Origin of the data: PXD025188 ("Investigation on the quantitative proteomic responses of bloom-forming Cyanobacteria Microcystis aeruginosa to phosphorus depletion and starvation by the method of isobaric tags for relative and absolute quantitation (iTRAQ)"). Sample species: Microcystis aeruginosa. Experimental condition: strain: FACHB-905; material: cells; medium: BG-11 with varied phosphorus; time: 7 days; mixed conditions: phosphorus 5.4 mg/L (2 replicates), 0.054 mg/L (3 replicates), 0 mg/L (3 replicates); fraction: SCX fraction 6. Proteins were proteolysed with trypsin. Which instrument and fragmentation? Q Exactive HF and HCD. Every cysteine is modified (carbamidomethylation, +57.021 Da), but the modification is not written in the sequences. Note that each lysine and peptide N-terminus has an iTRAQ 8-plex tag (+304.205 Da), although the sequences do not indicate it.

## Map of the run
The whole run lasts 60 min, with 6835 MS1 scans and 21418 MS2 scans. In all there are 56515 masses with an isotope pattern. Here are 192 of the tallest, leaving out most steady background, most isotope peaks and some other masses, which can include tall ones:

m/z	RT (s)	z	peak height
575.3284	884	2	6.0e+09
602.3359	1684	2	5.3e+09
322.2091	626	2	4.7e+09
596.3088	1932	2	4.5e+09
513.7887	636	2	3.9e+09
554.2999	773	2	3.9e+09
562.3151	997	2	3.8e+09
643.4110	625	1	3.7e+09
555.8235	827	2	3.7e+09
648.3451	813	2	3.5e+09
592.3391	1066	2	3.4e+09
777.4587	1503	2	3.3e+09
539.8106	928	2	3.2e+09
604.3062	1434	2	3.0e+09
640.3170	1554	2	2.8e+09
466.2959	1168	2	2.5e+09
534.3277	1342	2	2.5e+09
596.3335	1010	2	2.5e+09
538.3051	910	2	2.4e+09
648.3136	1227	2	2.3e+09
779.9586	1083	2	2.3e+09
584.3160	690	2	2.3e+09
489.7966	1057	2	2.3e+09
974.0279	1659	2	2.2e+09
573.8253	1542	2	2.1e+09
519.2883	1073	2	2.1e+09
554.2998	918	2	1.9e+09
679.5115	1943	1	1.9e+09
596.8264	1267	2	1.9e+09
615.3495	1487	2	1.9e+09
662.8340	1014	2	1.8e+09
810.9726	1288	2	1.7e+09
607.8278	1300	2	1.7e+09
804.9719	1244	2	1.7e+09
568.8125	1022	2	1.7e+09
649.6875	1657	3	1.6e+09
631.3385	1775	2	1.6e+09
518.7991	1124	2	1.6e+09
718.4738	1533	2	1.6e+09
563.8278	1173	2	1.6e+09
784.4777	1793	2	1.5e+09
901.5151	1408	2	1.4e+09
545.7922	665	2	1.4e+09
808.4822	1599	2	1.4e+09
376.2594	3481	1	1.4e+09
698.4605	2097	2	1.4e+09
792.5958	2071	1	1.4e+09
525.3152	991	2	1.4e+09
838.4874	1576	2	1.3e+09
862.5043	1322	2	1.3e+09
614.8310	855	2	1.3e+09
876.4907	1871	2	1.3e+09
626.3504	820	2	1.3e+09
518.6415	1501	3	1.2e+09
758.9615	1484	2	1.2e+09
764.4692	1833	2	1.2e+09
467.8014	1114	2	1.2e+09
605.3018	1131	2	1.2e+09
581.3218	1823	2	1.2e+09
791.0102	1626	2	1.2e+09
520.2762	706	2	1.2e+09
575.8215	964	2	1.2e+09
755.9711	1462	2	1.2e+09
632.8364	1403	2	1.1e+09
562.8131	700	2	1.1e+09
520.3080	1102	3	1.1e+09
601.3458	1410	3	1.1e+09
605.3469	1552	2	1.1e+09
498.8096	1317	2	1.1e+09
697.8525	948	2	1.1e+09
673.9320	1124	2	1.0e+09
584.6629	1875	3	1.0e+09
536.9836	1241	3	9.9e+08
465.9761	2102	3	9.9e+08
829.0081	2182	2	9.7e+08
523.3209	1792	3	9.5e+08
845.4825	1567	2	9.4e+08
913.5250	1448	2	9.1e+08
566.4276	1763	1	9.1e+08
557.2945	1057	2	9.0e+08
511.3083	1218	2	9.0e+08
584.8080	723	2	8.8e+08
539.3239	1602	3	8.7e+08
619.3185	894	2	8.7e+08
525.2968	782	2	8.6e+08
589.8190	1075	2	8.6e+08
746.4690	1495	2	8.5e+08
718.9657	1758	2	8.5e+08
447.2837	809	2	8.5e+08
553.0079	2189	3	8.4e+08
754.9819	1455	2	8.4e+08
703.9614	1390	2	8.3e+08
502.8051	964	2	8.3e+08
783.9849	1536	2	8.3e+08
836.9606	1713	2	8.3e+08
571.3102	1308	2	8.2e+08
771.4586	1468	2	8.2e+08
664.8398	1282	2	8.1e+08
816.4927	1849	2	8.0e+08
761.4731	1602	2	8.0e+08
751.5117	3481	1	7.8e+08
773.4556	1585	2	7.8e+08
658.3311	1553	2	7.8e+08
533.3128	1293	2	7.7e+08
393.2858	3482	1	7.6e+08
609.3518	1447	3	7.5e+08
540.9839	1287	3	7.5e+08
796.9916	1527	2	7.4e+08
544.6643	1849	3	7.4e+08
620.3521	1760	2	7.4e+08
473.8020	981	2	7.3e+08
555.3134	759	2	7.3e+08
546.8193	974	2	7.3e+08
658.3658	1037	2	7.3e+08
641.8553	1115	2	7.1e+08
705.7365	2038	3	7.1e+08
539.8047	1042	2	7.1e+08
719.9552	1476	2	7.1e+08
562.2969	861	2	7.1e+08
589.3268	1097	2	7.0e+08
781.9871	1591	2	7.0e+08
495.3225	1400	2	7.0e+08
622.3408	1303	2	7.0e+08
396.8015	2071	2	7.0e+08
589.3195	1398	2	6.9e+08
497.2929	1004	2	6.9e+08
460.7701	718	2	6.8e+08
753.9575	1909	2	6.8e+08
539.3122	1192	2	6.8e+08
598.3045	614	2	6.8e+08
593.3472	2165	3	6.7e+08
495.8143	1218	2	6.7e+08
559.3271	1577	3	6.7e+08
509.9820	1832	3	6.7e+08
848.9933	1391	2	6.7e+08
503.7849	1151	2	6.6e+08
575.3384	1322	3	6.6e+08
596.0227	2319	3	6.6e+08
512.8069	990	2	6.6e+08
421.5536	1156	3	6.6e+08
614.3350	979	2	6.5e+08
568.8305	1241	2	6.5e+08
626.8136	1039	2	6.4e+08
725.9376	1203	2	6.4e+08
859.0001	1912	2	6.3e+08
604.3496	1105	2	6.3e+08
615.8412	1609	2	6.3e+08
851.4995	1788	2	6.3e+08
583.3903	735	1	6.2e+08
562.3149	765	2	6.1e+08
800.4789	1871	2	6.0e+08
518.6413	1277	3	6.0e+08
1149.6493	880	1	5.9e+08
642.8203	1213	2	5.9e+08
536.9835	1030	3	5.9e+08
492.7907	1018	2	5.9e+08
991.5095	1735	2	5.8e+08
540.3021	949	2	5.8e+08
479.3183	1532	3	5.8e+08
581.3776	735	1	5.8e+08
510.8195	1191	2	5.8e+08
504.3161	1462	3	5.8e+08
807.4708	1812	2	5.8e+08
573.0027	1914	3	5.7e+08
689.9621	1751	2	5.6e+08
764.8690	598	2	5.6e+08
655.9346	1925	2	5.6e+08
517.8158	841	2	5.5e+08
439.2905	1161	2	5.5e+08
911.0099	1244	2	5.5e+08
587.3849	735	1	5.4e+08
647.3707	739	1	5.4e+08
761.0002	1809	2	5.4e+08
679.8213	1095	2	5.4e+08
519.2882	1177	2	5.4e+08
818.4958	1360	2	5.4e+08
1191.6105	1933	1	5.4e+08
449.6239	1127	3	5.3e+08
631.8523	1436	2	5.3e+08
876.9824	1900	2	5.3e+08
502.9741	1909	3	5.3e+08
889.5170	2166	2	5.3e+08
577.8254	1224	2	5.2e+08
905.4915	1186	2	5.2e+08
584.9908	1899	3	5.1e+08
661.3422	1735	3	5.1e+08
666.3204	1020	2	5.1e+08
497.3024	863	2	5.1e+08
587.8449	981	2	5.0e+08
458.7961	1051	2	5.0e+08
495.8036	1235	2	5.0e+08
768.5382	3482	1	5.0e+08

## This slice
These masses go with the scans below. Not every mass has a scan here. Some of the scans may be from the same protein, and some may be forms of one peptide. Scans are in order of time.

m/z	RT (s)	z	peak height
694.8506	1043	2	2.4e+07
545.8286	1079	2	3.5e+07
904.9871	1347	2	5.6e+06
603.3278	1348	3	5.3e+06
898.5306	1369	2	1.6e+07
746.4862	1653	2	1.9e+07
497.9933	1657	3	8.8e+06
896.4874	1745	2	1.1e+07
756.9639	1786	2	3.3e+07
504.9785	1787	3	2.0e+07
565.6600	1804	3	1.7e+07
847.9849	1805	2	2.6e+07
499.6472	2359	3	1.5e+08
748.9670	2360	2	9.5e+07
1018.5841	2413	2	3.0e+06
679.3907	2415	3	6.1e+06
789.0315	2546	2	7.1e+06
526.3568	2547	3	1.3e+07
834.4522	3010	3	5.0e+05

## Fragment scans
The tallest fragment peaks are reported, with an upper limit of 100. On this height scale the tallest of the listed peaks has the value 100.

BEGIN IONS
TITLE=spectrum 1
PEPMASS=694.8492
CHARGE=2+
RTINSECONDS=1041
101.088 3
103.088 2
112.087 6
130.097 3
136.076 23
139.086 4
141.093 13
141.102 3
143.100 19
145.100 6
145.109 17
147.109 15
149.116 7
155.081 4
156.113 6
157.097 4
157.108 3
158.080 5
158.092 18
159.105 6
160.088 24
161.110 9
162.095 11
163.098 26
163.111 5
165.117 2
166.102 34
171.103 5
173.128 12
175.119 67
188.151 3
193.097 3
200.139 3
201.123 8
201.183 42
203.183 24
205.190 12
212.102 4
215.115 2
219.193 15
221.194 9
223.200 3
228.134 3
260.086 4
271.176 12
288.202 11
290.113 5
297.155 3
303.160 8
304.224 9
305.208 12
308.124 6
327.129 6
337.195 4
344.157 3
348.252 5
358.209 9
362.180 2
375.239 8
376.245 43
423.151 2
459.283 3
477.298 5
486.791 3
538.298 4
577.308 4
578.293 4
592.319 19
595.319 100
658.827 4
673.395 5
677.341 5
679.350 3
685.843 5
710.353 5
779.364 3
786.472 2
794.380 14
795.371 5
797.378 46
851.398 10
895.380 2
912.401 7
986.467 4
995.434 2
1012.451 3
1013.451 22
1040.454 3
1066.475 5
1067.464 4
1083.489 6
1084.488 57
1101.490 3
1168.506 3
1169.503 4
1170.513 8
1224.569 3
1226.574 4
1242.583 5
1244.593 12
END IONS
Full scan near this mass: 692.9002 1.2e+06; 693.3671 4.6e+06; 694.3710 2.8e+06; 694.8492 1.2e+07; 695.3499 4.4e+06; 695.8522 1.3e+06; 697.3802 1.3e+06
Best match: ATDSN(+0.98)GYSIR
Conf.: fairly high
Assignments: y(5) at 595.32 | y(1) at 175.12 | b(8)-NH3 at 1084.49 | y(7) at 797.38 | b(1) at 376.25 | Y immonium at 136.08 | y(9) at 1013.45 | b(3) at 592.32 | y(1)-NH3 at 158.09 | b(5) at 794.38 | int. SI-CO at 173.13 | y(2)-NH3 at 271.18 | y(2) at 288.20 | b(6) at 851.40 | y(3)-NH3 at 358.21 | y(3) at 375.24 | int. SI at 201.12 | y(8) at 912.40 | int. GYS at 308.12 | R-NH3 immonium at 112.09 | b(8)-H2O at 1083.49 | parent-H2O(2+) at 685.84 | a(1) at 348.25 | y(6) at 710.35 | b(2) at 477.30 | int. GYS-H2O at 290.11 | y(5)-H2O at 577.31 | y(5)-NH3 at 578.29 | y(4) at 538.30 | int. SN(+0.98)G at 260.09 | y(7)-H2O at 779.36 | b(2)-H2O at 459.28 | b(8) at 1101.49 | y(1)-H2O at 157.11 | b(4) at 679.35 | y(9)-H2O at 995.43 | y(8)-NH3 at 895.38 | int. SN(+0.98)GY at 423.15

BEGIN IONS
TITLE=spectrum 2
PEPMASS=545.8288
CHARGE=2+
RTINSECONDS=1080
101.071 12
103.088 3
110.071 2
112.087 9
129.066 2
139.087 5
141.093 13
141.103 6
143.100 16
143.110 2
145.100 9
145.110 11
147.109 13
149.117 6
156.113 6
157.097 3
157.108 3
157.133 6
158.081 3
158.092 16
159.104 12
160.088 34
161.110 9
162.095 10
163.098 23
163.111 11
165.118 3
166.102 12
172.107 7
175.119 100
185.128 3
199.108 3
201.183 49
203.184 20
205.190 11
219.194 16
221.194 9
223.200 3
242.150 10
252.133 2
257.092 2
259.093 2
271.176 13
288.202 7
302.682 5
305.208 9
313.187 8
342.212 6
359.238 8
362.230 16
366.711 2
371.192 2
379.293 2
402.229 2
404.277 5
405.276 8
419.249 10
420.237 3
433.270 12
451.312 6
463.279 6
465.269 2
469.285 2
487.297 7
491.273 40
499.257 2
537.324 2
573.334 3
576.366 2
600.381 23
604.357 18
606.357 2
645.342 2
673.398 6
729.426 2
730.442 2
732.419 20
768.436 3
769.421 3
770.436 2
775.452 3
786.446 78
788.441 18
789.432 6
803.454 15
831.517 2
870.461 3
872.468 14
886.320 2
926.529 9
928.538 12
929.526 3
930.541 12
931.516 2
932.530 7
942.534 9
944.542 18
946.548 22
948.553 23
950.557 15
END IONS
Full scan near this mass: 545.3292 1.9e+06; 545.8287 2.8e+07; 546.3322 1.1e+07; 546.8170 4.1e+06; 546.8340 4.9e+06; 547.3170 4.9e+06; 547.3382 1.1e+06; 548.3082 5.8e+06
Best match: GEIQAIR
Conf.: high
Assignments: y(1) at 175.12 | b(2) at 491.27 | y(5) at 600.38 | b(4) at 732.42 | b(3) at 604.36 | b(1) at 362.23 | y(1)-NH3 at 158.09 | b(5) at 803.45 | y(2)-NH3 at 271.18 | Q immonium at 101.07 | R-NH3 immonium at 112.09 | y(3) at 359.24 | int. IQA at 313.19 | y(4) at 487.30 | y(2) at 288.20 | a(2) at 463.28 | y(3)-NH3 at 342.21 | y(1)-H2O at 157.11 | int. EIQ at 371.19 | y(6) at 729.43 | a(3) at 576.37 | y(4)-H2O at 469.29

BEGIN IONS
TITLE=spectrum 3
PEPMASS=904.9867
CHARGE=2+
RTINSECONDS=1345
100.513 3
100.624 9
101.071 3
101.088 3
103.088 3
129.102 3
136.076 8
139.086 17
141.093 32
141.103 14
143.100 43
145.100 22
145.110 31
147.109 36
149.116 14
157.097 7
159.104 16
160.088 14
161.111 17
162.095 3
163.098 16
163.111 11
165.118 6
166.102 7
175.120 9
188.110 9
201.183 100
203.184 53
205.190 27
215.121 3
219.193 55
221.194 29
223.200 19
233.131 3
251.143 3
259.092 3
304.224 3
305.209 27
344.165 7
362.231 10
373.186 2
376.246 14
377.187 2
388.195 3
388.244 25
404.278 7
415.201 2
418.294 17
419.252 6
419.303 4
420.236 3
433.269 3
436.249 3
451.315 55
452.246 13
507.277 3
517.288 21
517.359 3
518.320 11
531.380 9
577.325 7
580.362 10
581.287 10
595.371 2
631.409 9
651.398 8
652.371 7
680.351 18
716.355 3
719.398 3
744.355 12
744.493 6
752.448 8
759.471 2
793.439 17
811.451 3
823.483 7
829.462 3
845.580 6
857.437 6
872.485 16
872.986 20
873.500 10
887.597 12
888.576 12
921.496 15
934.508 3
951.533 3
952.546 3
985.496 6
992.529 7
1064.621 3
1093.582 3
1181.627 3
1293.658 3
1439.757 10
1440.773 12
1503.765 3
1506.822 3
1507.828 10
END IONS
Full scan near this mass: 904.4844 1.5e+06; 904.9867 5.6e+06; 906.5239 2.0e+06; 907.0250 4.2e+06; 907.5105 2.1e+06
Best match: M(+15.99)EYLQATAEK at M+1
Conf.: fairly high
Assignments: y(1) at 451.32 | parent-CH4SO(2+)+i at 872.99 | b(3)-CH4SO at 680.35 | b(4)-CH4SO at 793.44 | parent-CH4SO(2+) at 872.49 | b(5)-CH4SO at 921.50 | b(1) at 452.25 | b(3) at 744.36 | b(2) at 581.29 | y(2) at 580.36 | y(3) at 651.40 | y(4) at 752.45 | Y immonium at 136.08 | y(5) at 823.48 | b(6)-CH4SO at 992.53 | b(4) at 857.44 | b(5) at 985.50 | b(9)-CH4SO at 1293.66 | Q immonium at 101.07 | y(6)-NH3 at 934.51 | b(7)-CH4SO at 1093.58 | y(6) at 951.53 | a(3) at 716.36 | y(7) at 1064.62

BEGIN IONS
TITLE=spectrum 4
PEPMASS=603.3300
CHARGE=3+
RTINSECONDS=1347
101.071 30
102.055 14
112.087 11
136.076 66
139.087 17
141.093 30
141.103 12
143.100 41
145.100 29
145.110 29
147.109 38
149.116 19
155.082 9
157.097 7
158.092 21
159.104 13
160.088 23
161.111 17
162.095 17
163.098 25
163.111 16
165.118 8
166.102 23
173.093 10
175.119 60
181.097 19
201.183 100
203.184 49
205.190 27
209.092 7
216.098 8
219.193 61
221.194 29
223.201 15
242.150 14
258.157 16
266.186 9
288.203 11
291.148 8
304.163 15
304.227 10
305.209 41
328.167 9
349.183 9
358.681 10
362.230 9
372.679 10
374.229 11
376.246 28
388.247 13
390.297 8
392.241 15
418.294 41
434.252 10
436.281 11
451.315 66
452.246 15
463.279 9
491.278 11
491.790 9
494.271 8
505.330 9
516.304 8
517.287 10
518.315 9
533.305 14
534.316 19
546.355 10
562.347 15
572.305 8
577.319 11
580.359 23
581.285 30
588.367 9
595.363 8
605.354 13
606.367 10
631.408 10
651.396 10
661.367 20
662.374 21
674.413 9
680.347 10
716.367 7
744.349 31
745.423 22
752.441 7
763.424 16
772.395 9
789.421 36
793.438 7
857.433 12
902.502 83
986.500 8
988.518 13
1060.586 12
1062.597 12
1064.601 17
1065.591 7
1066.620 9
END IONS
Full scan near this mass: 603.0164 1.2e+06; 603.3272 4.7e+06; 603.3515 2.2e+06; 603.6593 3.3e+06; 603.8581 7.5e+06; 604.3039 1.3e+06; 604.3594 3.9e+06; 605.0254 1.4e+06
Best match: M(+15.99)EYLQATAEK
Conf.: high
Assignments: Y immonium at 136.08 | y(1) at 451.32 | intact tag at 305.21 | b(3) at 744.35 | b(2) at 581.29 | Q immonium at 101.07 | y(2) at 580.36 | b(1) at 452.25 | y(2)-H2O at 562.35 | E immonium at 102.06 | b(4) at 857.43 | b(2)-CH4SO at 517.29 | y(3) at 651.40 | b(3)-CH4SO at 680.35 | y(4) at 752.44 | b(4)-CH4SO at 793.44

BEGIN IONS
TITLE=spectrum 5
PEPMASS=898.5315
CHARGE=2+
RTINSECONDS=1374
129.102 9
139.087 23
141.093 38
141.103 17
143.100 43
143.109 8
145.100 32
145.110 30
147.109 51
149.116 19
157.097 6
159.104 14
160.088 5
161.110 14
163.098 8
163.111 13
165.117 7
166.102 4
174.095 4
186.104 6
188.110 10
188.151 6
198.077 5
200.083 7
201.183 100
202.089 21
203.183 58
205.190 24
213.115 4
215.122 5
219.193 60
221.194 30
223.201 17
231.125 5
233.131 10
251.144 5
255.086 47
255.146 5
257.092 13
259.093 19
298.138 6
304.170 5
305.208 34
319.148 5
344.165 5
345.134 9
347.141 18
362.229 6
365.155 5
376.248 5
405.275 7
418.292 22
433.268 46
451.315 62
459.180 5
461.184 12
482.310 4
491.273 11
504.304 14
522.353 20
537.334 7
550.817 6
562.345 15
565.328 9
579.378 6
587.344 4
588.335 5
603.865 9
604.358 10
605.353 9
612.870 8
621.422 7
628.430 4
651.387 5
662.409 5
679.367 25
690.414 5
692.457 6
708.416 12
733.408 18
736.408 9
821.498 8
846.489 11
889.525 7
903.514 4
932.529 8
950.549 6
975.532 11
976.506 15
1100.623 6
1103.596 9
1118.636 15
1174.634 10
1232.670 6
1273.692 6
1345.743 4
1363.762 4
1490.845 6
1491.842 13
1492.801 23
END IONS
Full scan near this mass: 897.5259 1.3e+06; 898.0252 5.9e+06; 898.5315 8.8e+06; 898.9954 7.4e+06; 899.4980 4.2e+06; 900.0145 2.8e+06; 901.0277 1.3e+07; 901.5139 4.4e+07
Best match: QATQLEQAVAK at M+1
Conf.: high
Assignments: y(1) at 451.32 | b(1) at 433.27 | intact tag at 305.21 | y(2) at 522.35 | b(4) at 733.41 | b(2) at 504.30 | b(6) at 975.53 | b(5) at 846.49 | b(8) at 1174.63 | b(3) at 605.35 | b(7) at 1103.60 | y(6)-NH3 at 932.53 | a(1) at 405.28 | y(3) at 621.42 | b(9) at 1273.69 | y(4) at 692.46 | b(3)-NH3 at 588.34 | b(3)-H2O at 587.34 | y(10)-NH3 at 1345.74

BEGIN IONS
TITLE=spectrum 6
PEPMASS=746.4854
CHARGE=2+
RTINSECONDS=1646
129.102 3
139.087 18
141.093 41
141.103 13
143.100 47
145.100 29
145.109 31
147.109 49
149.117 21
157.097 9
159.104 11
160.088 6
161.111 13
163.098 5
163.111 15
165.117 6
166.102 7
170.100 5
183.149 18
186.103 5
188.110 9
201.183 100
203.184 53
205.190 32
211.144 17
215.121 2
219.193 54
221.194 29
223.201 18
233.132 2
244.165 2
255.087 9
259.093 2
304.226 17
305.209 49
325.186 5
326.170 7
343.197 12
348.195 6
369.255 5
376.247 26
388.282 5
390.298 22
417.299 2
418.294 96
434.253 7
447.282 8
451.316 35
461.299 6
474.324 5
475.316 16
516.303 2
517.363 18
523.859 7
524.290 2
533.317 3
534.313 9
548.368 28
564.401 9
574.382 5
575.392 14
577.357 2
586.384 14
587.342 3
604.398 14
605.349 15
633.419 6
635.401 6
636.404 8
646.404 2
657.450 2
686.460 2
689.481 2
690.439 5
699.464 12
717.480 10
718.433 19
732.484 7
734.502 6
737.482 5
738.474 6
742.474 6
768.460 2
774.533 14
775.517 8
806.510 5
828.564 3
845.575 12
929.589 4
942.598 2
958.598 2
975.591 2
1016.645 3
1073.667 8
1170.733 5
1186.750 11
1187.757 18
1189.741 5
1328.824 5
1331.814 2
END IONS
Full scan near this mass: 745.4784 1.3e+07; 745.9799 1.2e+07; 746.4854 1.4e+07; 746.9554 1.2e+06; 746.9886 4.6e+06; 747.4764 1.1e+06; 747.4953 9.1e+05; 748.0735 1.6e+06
Best match: AASALPILK
Conf.: fairly high
Assignments: intact tag at 305.21 | y(1) at 451.32 | b(1) at 376.25 | b(5) at 718.43 | b(4) at 605.35 | y(4) at 774.53 | y(2) at 564.40 | b(3) at 534.31 | b(2) at 447.28 | parent-H2O(2+) at 737.48 | a(5) at 690.44 | b(4)-H2O at 587.34 | b(3)-H2O at 516.30 | a(4) at 577.36

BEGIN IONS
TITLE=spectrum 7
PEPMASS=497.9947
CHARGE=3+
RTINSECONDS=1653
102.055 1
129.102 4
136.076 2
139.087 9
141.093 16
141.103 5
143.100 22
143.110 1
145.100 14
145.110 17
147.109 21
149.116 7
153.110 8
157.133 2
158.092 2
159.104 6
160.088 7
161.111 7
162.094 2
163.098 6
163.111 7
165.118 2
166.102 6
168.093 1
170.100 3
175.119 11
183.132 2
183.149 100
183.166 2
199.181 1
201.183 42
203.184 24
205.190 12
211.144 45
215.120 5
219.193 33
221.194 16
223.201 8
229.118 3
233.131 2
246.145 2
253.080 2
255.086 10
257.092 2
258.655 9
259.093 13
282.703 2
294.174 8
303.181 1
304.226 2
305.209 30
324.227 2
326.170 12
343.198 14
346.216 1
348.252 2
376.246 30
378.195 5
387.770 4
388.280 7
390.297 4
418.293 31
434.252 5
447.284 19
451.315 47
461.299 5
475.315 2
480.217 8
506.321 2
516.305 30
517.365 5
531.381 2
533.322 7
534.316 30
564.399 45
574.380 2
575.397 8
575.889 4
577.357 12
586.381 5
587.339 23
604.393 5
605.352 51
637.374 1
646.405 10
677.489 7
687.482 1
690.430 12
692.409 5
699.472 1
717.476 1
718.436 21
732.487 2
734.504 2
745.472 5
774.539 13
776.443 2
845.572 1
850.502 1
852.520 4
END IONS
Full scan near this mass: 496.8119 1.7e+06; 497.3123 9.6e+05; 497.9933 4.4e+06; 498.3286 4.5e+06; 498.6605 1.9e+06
The same neutral mass as scan 6, in a different charge state and at about the same time. Shared peaks include scan 6's b(1), b(2), b(3), b(4), b(5), y(1), y(2) and y(4).
Best match: AASALPILK
Conf.: high
Assignments: b(4) at 605.35 | y(1) at 451.32 | y(2) at 564.40 | b(1) at 376.25 | intact tag at 305.21 | b(3) at 534.32 | b(3)-H2O at 516.31 | b(4)-H2O at 587.34 | b(5) at 718.44 | b(2) at 447.28 | int. ASAL at 343.20 | y(4) at 774.54 | a(4) at 577.36 | y(3) at 677.49 | y(4)(2+) at 387.77 | y(2)(2+) at 282.70 | a(3) at 506.32 | a(1) at 348.25 | int. LPI at 324.23

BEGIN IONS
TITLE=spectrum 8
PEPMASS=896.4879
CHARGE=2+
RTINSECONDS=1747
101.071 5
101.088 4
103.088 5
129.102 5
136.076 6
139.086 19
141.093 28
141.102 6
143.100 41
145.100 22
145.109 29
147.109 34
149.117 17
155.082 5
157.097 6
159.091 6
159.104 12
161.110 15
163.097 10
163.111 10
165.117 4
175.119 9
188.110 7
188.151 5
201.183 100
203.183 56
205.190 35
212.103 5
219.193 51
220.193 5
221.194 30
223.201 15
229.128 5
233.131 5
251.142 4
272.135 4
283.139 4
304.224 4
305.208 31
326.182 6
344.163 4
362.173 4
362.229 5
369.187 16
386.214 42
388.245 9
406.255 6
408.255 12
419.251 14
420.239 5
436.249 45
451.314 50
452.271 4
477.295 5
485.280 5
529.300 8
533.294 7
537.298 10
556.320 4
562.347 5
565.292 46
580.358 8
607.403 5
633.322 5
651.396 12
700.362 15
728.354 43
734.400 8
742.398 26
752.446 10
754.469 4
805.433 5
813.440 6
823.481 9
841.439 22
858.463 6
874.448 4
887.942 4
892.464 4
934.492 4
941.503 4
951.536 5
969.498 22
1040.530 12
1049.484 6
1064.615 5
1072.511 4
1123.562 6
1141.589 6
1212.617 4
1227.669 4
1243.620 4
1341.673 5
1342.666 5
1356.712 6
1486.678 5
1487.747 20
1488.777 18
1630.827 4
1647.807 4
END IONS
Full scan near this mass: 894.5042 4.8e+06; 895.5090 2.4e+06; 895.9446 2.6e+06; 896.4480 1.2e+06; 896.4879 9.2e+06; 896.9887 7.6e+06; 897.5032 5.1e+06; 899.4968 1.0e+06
Against scan 4, the neutral mass is about 16.01 Da lighter. The peaks in common include scan 4's y(1), y(2), y(3) and y(4). Moved by the same mass: that scan's b(1) to 436.25, b(2) to 565.29, b(3) to 728.35, b(4) to 841.44.
Best match: MEYLQATAEK
Conf.: high
Assignments: y(1) at 451.31 | b(2) at 565.29 | b(1) at 436.25 | b(3) at 728.35 | b(5) at 969.50 | b(4) at 841.44 | a(3) at 700.36 | b(6) at 1040.53 | y(3) at 651.40 | a(1) at 408.26 | a(2) at 537.30 | y(4) at 752.45 | y(5) at 823.48 | y(2) at 580.36 | a(4) at 813.44 | b(7) at 1141.59 | Y immonium at 136.08 | y(9) at 1356.71 | b(7)-H2O at 1123.56 | b(9)+i at 1342.67 | b(9) at 1341.67 | y(7) at 1064.62 | Q immonium at 101.07 | y(6) at 951.54 | y(2)-H2O at 562.35 | y(6)-NH3 at 934.49 | y(8) at 1227.67 | a(5) at 941.50 | b(8) at 1212.62

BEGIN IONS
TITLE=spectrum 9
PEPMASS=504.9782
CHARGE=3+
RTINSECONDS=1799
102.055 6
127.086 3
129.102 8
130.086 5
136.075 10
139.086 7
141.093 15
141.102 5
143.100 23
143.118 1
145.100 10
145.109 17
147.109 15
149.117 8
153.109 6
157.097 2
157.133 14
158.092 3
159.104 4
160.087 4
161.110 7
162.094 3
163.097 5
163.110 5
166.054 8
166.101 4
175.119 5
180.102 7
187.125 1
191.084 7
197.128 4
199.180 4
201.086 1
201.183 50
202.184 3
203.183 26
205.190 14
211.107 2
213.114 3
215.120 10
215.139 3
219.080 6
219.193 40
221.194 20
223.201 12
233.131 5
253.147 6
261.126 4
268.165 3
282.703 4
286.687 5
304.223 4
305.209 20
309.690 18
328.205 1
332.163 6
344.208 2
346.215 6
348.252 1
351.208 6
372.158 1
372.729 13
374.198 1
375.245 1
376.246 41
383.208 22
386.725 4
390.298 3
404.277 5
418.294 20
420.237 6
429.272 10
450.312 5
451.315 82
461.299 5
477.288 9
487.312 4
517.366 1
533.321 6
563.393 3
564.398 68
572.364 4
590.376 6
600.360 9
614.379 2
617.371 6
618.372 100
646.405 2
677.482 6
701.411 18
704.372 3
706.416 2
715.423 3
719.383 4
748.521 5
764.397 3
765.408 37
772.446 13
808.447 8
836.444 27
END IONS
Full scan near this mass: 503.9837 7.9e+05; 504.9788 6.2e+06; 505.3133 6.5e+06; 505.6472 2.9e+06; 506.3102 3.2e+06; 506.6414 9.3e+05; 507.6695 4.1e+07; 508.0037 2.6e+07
Best match: AELM(+15.99)AILK
Conf.: high
Assignments: b(3) at 618.37 | y(1) at 451.32 | y(2) at 564.40 | b(1) at 376.25 | b(4) at 765.41 | b(5) at 836.44 | intact tag at 305.21 | b(4)-CH4SO at 701.41 | b(5)-CH4SO at 772.45 | b(3)-H2O at 600.36 | a(5) at 808.45 | a(3) at 590.38 | y(3) at 677.48 | int. LM(+15.99)A at 332.16 | E immonium at 102.06 | y(4) at 748.52 | y(2)(2+) at 282.70 | a(1) at 348.25

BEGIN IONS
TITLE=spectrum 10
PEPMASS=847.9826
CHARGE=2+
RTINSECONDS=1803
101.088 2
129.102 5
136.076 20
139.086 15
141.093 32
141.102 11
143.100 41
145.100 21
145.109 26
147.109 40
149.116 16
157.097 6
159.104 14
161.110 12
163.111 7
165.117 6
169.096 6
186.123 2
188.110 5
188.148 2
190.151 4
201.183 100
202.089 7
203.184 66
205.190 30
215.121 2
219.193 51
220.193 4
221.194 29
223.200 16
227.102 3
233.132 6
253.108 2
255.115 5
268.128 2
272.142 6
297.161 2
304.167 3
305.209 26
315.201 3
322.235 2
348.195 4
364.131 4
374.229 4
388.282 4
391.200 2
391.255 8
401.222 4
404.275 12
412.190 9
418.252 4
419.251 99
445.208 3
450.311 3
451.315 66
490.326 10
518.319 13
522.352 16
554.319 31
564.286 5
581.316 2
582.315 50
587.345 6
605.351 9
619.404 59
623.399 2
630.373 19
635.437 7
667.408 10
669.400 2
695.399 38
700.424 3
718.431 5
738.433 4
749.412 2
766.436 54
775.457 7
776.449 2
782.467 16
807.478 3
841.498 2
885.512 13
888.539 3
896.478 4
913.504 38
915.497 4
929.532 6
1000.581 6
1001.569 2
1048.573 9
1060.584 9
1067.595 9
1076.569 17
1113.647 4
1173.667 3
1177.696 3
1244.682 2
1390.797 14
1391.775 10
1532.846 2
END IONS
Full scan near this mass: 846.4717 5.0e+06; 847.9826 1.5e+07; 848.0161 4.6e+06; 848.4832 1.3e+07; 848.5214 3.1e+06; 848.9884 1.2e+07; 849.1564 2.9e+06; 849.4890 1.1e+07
Best match: NYLAFYPAK
Conf.: fairly high
Assignments: b(1) at 419.25 | y(1) at 451.32 | y(3) at 619.40 | b(4) at 766.44 | b(2) at 582.32 | b(5) at 913.50 | b(3) at 695.40 | a(2) at 554.32 | intact tag at 305.21 | Y immonium at 136.08 | b(6) at 1076.57 | y(4) at 782.47 | y(2) at 522.35 | a(5) at 885.51 | a(3) at 667.41 | a(6) at 1048.57 | a(1) at 391.26 | y(5) at 929.53 | b(5)-NH3 at 896.48 | y(7) at 1113.65 | b(4)-NH3 at 749.41

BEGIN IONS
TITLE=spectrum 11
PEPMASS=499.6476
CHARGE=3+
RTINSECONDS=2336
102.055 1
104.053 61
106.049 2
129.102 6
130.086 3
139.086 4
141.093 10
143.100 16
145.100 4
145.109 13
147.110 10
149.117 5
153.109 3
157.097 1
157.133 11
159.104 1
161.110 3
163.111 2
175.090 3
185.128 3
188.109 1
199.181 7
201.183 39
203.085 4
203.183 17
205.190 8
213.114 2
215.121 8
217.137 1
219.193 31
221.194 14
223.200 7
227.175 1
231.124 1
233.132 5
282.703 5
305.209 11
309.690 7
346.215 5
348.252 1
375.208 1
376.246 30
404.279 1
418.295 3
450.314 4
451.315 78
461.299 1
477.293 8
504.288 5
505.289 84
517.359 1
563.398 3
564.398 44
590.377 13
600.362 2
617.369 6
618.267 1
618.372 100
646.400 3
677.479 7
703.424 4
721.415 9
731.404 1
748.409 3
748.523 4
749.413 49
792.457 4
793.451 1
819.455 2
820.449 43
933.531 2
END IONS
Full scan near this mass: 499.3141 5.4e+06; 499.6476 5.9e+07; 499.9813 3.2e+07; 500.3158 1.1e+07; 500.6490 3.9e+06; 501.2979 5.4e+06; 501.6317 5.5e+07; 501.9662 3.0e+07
Relative to scan 9, the neutral mass is about 15.99 Da lighter. Recurring here: scan 9's b(1), b(3), y(1), y(2), y(2)(2+), y(3) and y(4). Moved by the same mass: that scan's b(4) to 749.41, b(5) to 820.45.
Best match: AELMAILK
Conf.: high
Assignments: b(3) at 618.37 | b(2) at 505.29 | y(1) at 451.32 | M immonium at 104.05 | b(4) at 749.41 | y(2) at 564.40 | b(5) at 820.45 | b(1) at 376.25 | a(3) at 590.38 | intact tag at 305.21 | int. AI-CO at 157.13 | a(4) at 721.42 | a(2) at 477.29 | int. IL-CO at 199.18 | y(3) at 677.48 | y(2)(2+) at 282.70 | a(5) at 792.46 | int. MA at 203.09 | y(4) at 748.52 | int. AI at 185.13 | int. MA-CO at 175.09 | b(6) at 933.53 | b(3)-H2O at 600.36 | a(1) at 348.25 | b(4)-H2O at 731.40 | int. IL at 227.18 | E immonium at 102.06

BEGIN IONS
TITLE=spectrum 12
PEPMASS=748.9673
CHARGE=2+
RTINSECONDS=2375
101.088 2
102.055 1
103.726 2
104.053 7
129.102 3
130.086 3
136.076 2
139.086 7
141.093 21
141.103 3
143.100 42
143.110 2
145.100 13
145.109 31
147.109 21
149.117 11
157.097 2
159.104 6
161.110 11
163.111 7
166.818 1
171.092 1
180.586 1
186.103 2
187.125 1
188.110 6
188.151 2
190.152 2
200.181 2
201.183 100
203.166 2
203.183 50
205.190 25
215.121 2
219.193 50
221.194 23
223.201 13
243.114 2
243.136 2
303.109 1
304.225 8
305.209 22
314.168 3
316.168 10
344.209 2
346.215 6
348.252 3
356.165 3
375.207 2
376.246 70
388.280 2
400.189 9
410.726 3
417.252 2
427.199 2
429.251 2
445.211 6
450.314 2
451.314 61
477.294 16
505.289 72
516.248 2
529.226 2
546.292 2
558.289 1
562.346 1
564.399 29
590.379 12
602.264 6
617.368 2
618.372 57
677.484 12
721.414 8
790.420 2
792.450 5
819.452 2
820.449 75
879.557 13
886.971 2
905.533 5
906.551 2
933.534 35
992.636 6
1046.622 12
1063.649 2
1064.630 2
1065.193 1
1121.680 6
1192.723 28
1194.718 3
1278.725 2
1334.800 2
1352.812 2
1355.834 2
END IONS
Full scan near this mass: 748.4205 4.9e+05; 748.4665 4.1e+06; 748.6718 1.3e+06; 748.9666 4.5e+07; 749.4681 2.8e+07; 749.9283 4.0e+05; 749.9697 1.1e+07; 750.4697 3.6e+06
The same neutral mass as scan 11, in a different charge state. Shared peaks include that scan's b(1), b(2), b(3), b(5), b(6), y(1), y(2) and y(3).
Best match: AELMAILK
Conf.: fairly high
Assignments: b(5) at 820.45 | b(2) at 505.29 | b(1) at 376.25 | y(1) at 451.31 | b(3) at 618.37 | b(6) at 933.53 | y(2) at 564.40 | intact tag at 305.21 | a(2) at 477.29 | y(5) at 879.56 | a(3) at 590.38 | y(3) at 677.48 | b(7) at 1046.62 | int. LMA at 316.17 | M immonium at 104.05 | int. ELMA at 445.21 | y(7) at 1121.68 | y(6) at 992.64 | a(5) at 792.45 | a(6) at 905.53 | a(1) at 348.25 | int. LMAI at 429.25 | E immonium at 102.06

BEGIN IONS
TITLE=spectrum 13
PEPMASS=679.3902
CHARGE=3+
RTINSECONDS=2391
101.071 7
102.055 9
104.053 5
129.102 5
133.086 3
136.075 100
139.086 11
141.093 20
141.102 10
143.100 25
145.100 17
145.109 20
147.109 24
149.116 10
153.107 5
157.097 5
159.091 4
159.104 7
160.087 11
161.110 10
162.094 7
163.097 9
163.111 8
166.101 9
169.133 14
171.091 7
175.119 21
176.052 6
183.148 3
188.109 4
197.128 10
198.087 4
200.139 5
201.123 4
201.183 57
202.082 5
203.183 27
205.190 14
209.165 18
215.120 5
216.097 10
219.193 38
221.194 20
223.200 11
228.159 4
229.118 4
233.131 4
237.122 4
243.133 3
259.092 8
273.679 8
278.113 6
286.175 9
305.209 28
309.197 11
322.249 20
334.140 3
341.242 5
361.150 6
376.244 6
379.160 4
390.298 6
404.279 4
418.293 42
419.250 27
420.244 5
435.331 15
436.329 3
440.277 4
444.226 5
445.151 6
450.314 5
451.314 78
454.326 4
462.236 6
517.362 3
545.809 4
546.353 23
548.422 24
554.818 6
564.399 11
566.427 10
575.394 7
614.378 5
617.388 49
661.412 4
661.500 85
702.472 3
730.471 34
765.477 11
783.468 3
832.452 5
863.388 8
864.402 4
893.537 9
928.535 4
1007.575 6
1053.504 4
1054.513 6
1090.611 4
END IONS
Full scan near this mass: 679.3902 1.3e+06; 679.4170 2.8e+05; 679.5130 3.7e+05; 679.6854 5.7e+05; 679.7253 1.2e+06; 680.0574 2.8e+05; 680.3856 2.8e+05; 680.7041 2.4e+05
Best match: LQAIYNTYSNIK
Conf.: high
Assignments: Y immonium at 136.08 | y(1) at 451.31 | b(3) at 617.39 | b(1) at 418.29 | b(4) at 730.47 | intact tag at 305.21 | b(2) at 546.35 | y(2) at 564.40 | y(4) at 765.48 | b(5) at 893.54 | Q immonium at 101.07 | b(6) at 1007.58 | int. YNT-H2O at 361.15 | a(1) at 390.30 | b(7)-H2O at 1090.61 | y(3)-NH3 at 661.41 | int. YNT at 379.16 | y(5) at 928.54 | a(4) at 702.47

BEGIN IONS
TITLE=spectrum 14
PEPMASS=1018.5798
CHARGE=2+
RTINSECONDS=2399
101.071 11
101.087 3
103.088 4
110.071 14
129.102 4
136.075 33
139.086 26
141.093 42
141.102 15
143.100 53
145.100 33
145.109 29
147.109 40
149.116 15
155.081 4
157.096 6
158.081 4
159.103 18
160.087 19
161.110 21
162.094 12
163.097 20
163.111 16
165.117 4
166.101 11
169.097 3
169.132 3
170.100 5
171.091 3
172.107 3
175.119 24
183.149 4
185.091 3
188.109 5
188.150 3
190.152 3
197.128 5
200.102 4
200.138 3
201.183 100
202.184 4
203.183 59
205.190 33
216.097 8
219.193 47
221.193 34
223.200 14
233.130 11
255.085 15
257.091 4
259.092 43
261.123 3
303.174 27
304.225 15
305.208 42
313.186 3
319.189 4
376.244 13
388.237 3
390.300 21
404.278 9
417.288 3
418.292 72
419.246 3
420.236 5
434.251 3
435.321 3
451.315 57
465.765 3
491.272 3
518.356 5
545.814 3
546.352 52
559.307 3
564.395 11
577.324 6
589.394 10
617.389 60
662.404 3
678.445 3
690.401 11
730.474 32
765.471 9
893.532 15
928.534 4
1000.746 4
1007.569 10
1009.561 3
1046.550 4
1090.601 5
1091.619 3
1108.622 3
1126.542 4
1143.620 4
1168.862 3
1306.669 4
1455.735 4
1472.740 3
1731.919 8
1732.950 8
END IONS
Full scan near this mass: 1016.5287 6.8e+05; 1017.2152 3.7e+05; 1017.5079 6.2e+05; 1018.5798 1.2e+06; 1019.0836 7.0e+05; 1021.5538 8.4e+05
The same neutral mass as scan 13, in a different charge state and at about the same time. The peaks in common include scan 13's b(3), b(4), b(5), b(6), y(1), y(2), y(4) and y(5).
Best match: LQAIYNTYSNIK
Conf.: high
Assignments: b(1) at 418.29 | b(3) at 617.39 | y(1) at 451.32 | b(2) at 546.35 | intact tag at 305.21 | Y immonium at 136.08 | b(4) at 730.47 | a(1) at 390.30 | b(5) at 893.53 | y(2) at 564.40 | Q immonium at 101.07 | a(3) at 589.39 | b(6) at 1007.57 | y(4) at 765.47 | b(7)-H2O at 1090.60 | a(2) at 518.36 | y(8) at 1306.67 | y(5) at 928.53 | b(10)-NH3 at 1455.74 | y(7) at 1143.62 | y(3) at 678.45 | int. QAI at 313.19 | b(7) at 1108.62 | b(10) at 1472.74 | parent-H2O(2+) at 1009.56

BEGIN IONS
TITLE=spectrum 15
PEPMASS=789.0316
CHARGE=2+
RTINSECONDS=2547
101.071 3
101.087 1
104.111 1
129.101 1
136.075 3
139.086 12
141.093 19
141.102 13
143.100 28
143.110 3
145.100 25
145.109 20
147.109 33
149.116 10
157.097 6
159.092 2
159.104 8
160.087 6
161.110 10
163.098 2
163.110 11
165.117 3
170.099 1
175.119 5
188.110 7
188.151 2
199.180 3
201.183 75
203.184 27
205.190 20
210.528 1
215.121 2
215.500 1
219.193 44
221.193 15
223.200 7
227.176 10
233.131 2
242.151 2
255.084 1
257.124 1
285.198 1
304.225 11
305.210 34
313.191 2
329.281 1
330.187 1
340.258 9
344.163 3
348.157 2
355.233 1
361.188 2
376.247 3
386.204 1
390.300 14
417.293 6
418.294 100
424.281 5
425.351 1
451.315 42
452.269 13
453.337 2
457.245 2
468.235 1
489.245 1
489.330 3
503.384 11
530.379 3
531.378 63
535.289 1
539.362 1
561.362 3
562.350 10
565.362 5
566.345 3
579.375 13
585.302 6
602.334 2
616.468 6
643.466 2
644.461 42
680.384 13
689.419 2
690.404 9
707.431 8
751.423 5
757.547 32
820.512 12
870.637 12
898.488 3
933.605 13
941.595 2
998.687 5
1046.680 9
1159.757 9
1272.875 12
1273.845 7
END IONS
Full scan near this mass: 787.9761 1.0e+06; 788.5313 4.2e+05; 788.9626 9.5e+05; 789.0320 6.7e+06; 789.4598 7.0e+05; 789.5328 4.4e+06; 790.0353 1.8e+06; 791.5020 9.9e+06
Best match: LIILLQQK
Conf.: high
Assignments: b(1) at 418.29 | b(2) at 531.38 | b(3) at 644.46 | y(1) at 451.32 | intact tag at 305.21 | b(4) at 757.55 | a(1) at 390.30 | y(5) at 933.61 | y(2) at 579.38 | b(5) at 870.64 | y(4) at 820.51 | a(2) at 503.38 | y(2)-NH3 at 562.35 | y(3)-NH3 at 690.40 | y(6) at 1046.68 | int. IIL at 340.26 | y(7) at 1159.76 | y(3) at 707.43 | a(3) at 616.47 | b(6) at 998.69 | y(2)-H2O at 561.36 | Q immonium at 101.07 | y(3)-H2O at 689.42 | int. LLQ at 355.23

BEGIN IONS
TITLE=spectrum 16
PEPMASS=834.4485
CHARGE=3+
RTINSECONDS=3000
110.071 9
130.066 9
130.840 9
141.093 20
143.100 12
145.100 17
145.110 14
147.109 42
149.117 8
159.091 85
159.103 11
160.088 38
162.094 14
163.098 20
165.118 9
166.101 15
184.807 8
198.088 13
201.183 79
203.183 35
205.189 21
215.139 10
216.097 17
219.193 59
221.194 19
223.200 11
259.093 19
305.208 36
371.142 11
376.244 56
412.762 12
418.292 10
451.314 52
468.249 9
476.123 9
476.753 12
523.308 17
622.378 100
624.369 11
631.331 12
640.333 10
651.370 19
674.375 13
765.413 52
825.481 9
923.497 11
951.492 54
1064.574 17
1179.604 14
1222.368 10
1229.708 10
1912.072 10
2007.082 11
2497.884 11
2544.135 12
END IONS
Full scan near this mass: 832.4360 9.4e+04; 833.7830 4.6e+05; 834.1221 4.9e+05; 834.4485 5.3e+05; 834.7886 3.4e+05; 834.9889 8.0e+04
Best match: AFQNWIN(+0.98)TIEENIGNK at M+1
Conf.: medium
Next best: AFQNWINTIEENIGNK at M+2 (very low); AFQNWINTIEEN(+0.98)IGNK at M+1 (very low)
A deamidated peptide is hard to tell from a heavier isotope of the unmodified one.
Assignments (first sequence): y(3) at 622.38 | W immonium at 159.09 | b(1) at 376.24 | b(5) at 951.49 | y(1) at 451.31 | b(4) at 765.41 | intact tag at 305.21 | b(3) at 651.37 | b(6) at 1064.57 | b(7) at 1179.60 | a(5) at 923.50

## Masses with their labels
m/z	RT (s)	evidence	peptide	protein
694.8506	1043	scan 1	ATDSN(+0.98)GYSIR	SLH domain-containing protein (B0JSM4)
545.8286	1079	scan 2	GEIQAIR	hisS
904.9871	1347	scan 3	M(+15.99)EYLQATAEK at M+1	DUF427 domain-containing protein (B0JPH3)
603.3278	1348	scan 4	M(+15.99)EYLQATAEK	DUF427 domain-containing protein (B0JPH3)
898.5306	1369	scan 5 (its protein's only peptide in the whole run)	QATQLEQAVAK at M+1	Uncharacterized protein (B0JWK5) (rests on one peptide)
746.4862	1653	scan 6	AASALPILK	Regulatory protein CII (B0JWL7)
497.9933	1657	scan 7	AASALPILK	Regulatory protein CII (B0JWL7)
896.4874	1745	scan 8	MEYLQATAEK	DUF427 domain-containing protein (B0JPH3)
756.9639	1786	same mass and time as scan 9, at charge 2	AELM(+15.99)AILK	SLH domain-containing protein (B0JSM4)
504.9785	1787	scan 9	AELM(+15.99)AILK	SLH domain-containing protein (B0JSM4)
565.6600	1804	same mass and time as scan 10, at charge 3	NYLAFYPAK	DUF427 domain-containing protein (B0JPH3)
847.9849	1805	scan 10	NYLAFYPAK	DUF427 domain-containing protein (B0JPH3)
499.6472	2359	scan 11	AELMAILK	SLH domain-containing protein (B0JSM4)
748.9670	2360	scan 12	AELMAILK	SLH domain-containing protein (B0JSM4)
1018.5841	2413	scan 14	LQAIYNTYSNIK	Regulatory protein CII (B0JWL7)
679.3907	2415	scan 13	LQAIYNTYSNIK	Regulatory protein CII (B0JWL7)
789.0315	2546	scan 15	LIILLQQK	hisS
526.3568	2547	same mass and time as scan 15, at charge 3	LIILLQQK	hisS
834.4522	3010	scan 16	AFQNWIN(+0.98)TIEENIGNK at M+1 (uncertain)	Regulatory protein CII (B0JWL7)

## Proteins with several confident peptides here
- Scans 1, 9, 11 and 12: 2 peptides of SLH domain-containing protein (MAE_43600, B0JSM4). These scans cover residues 88-97 and 305-312 of its 396 residues.
- Scans 2 and 15: 2 peptides of Histidine--tRNA ligase (hisS, B0JRF1). These scans cover residues 2-8 and 311-318 of its 426 residues.
- Scans 3, 4, 8 and 10: 2 peptides of DUF427 domain-containing protein (MAE_06620, B0JPH3). These scans cover residues 68-77 and 117-125 of its 165 residues.
- Scans 6, 7, 13, 14 and 16: 3 peptides of Regulatory protein CII (MAE_18750, B0JWL7). These scans cover residues 61-72, 204-212 and 243-258 of its 354 residues.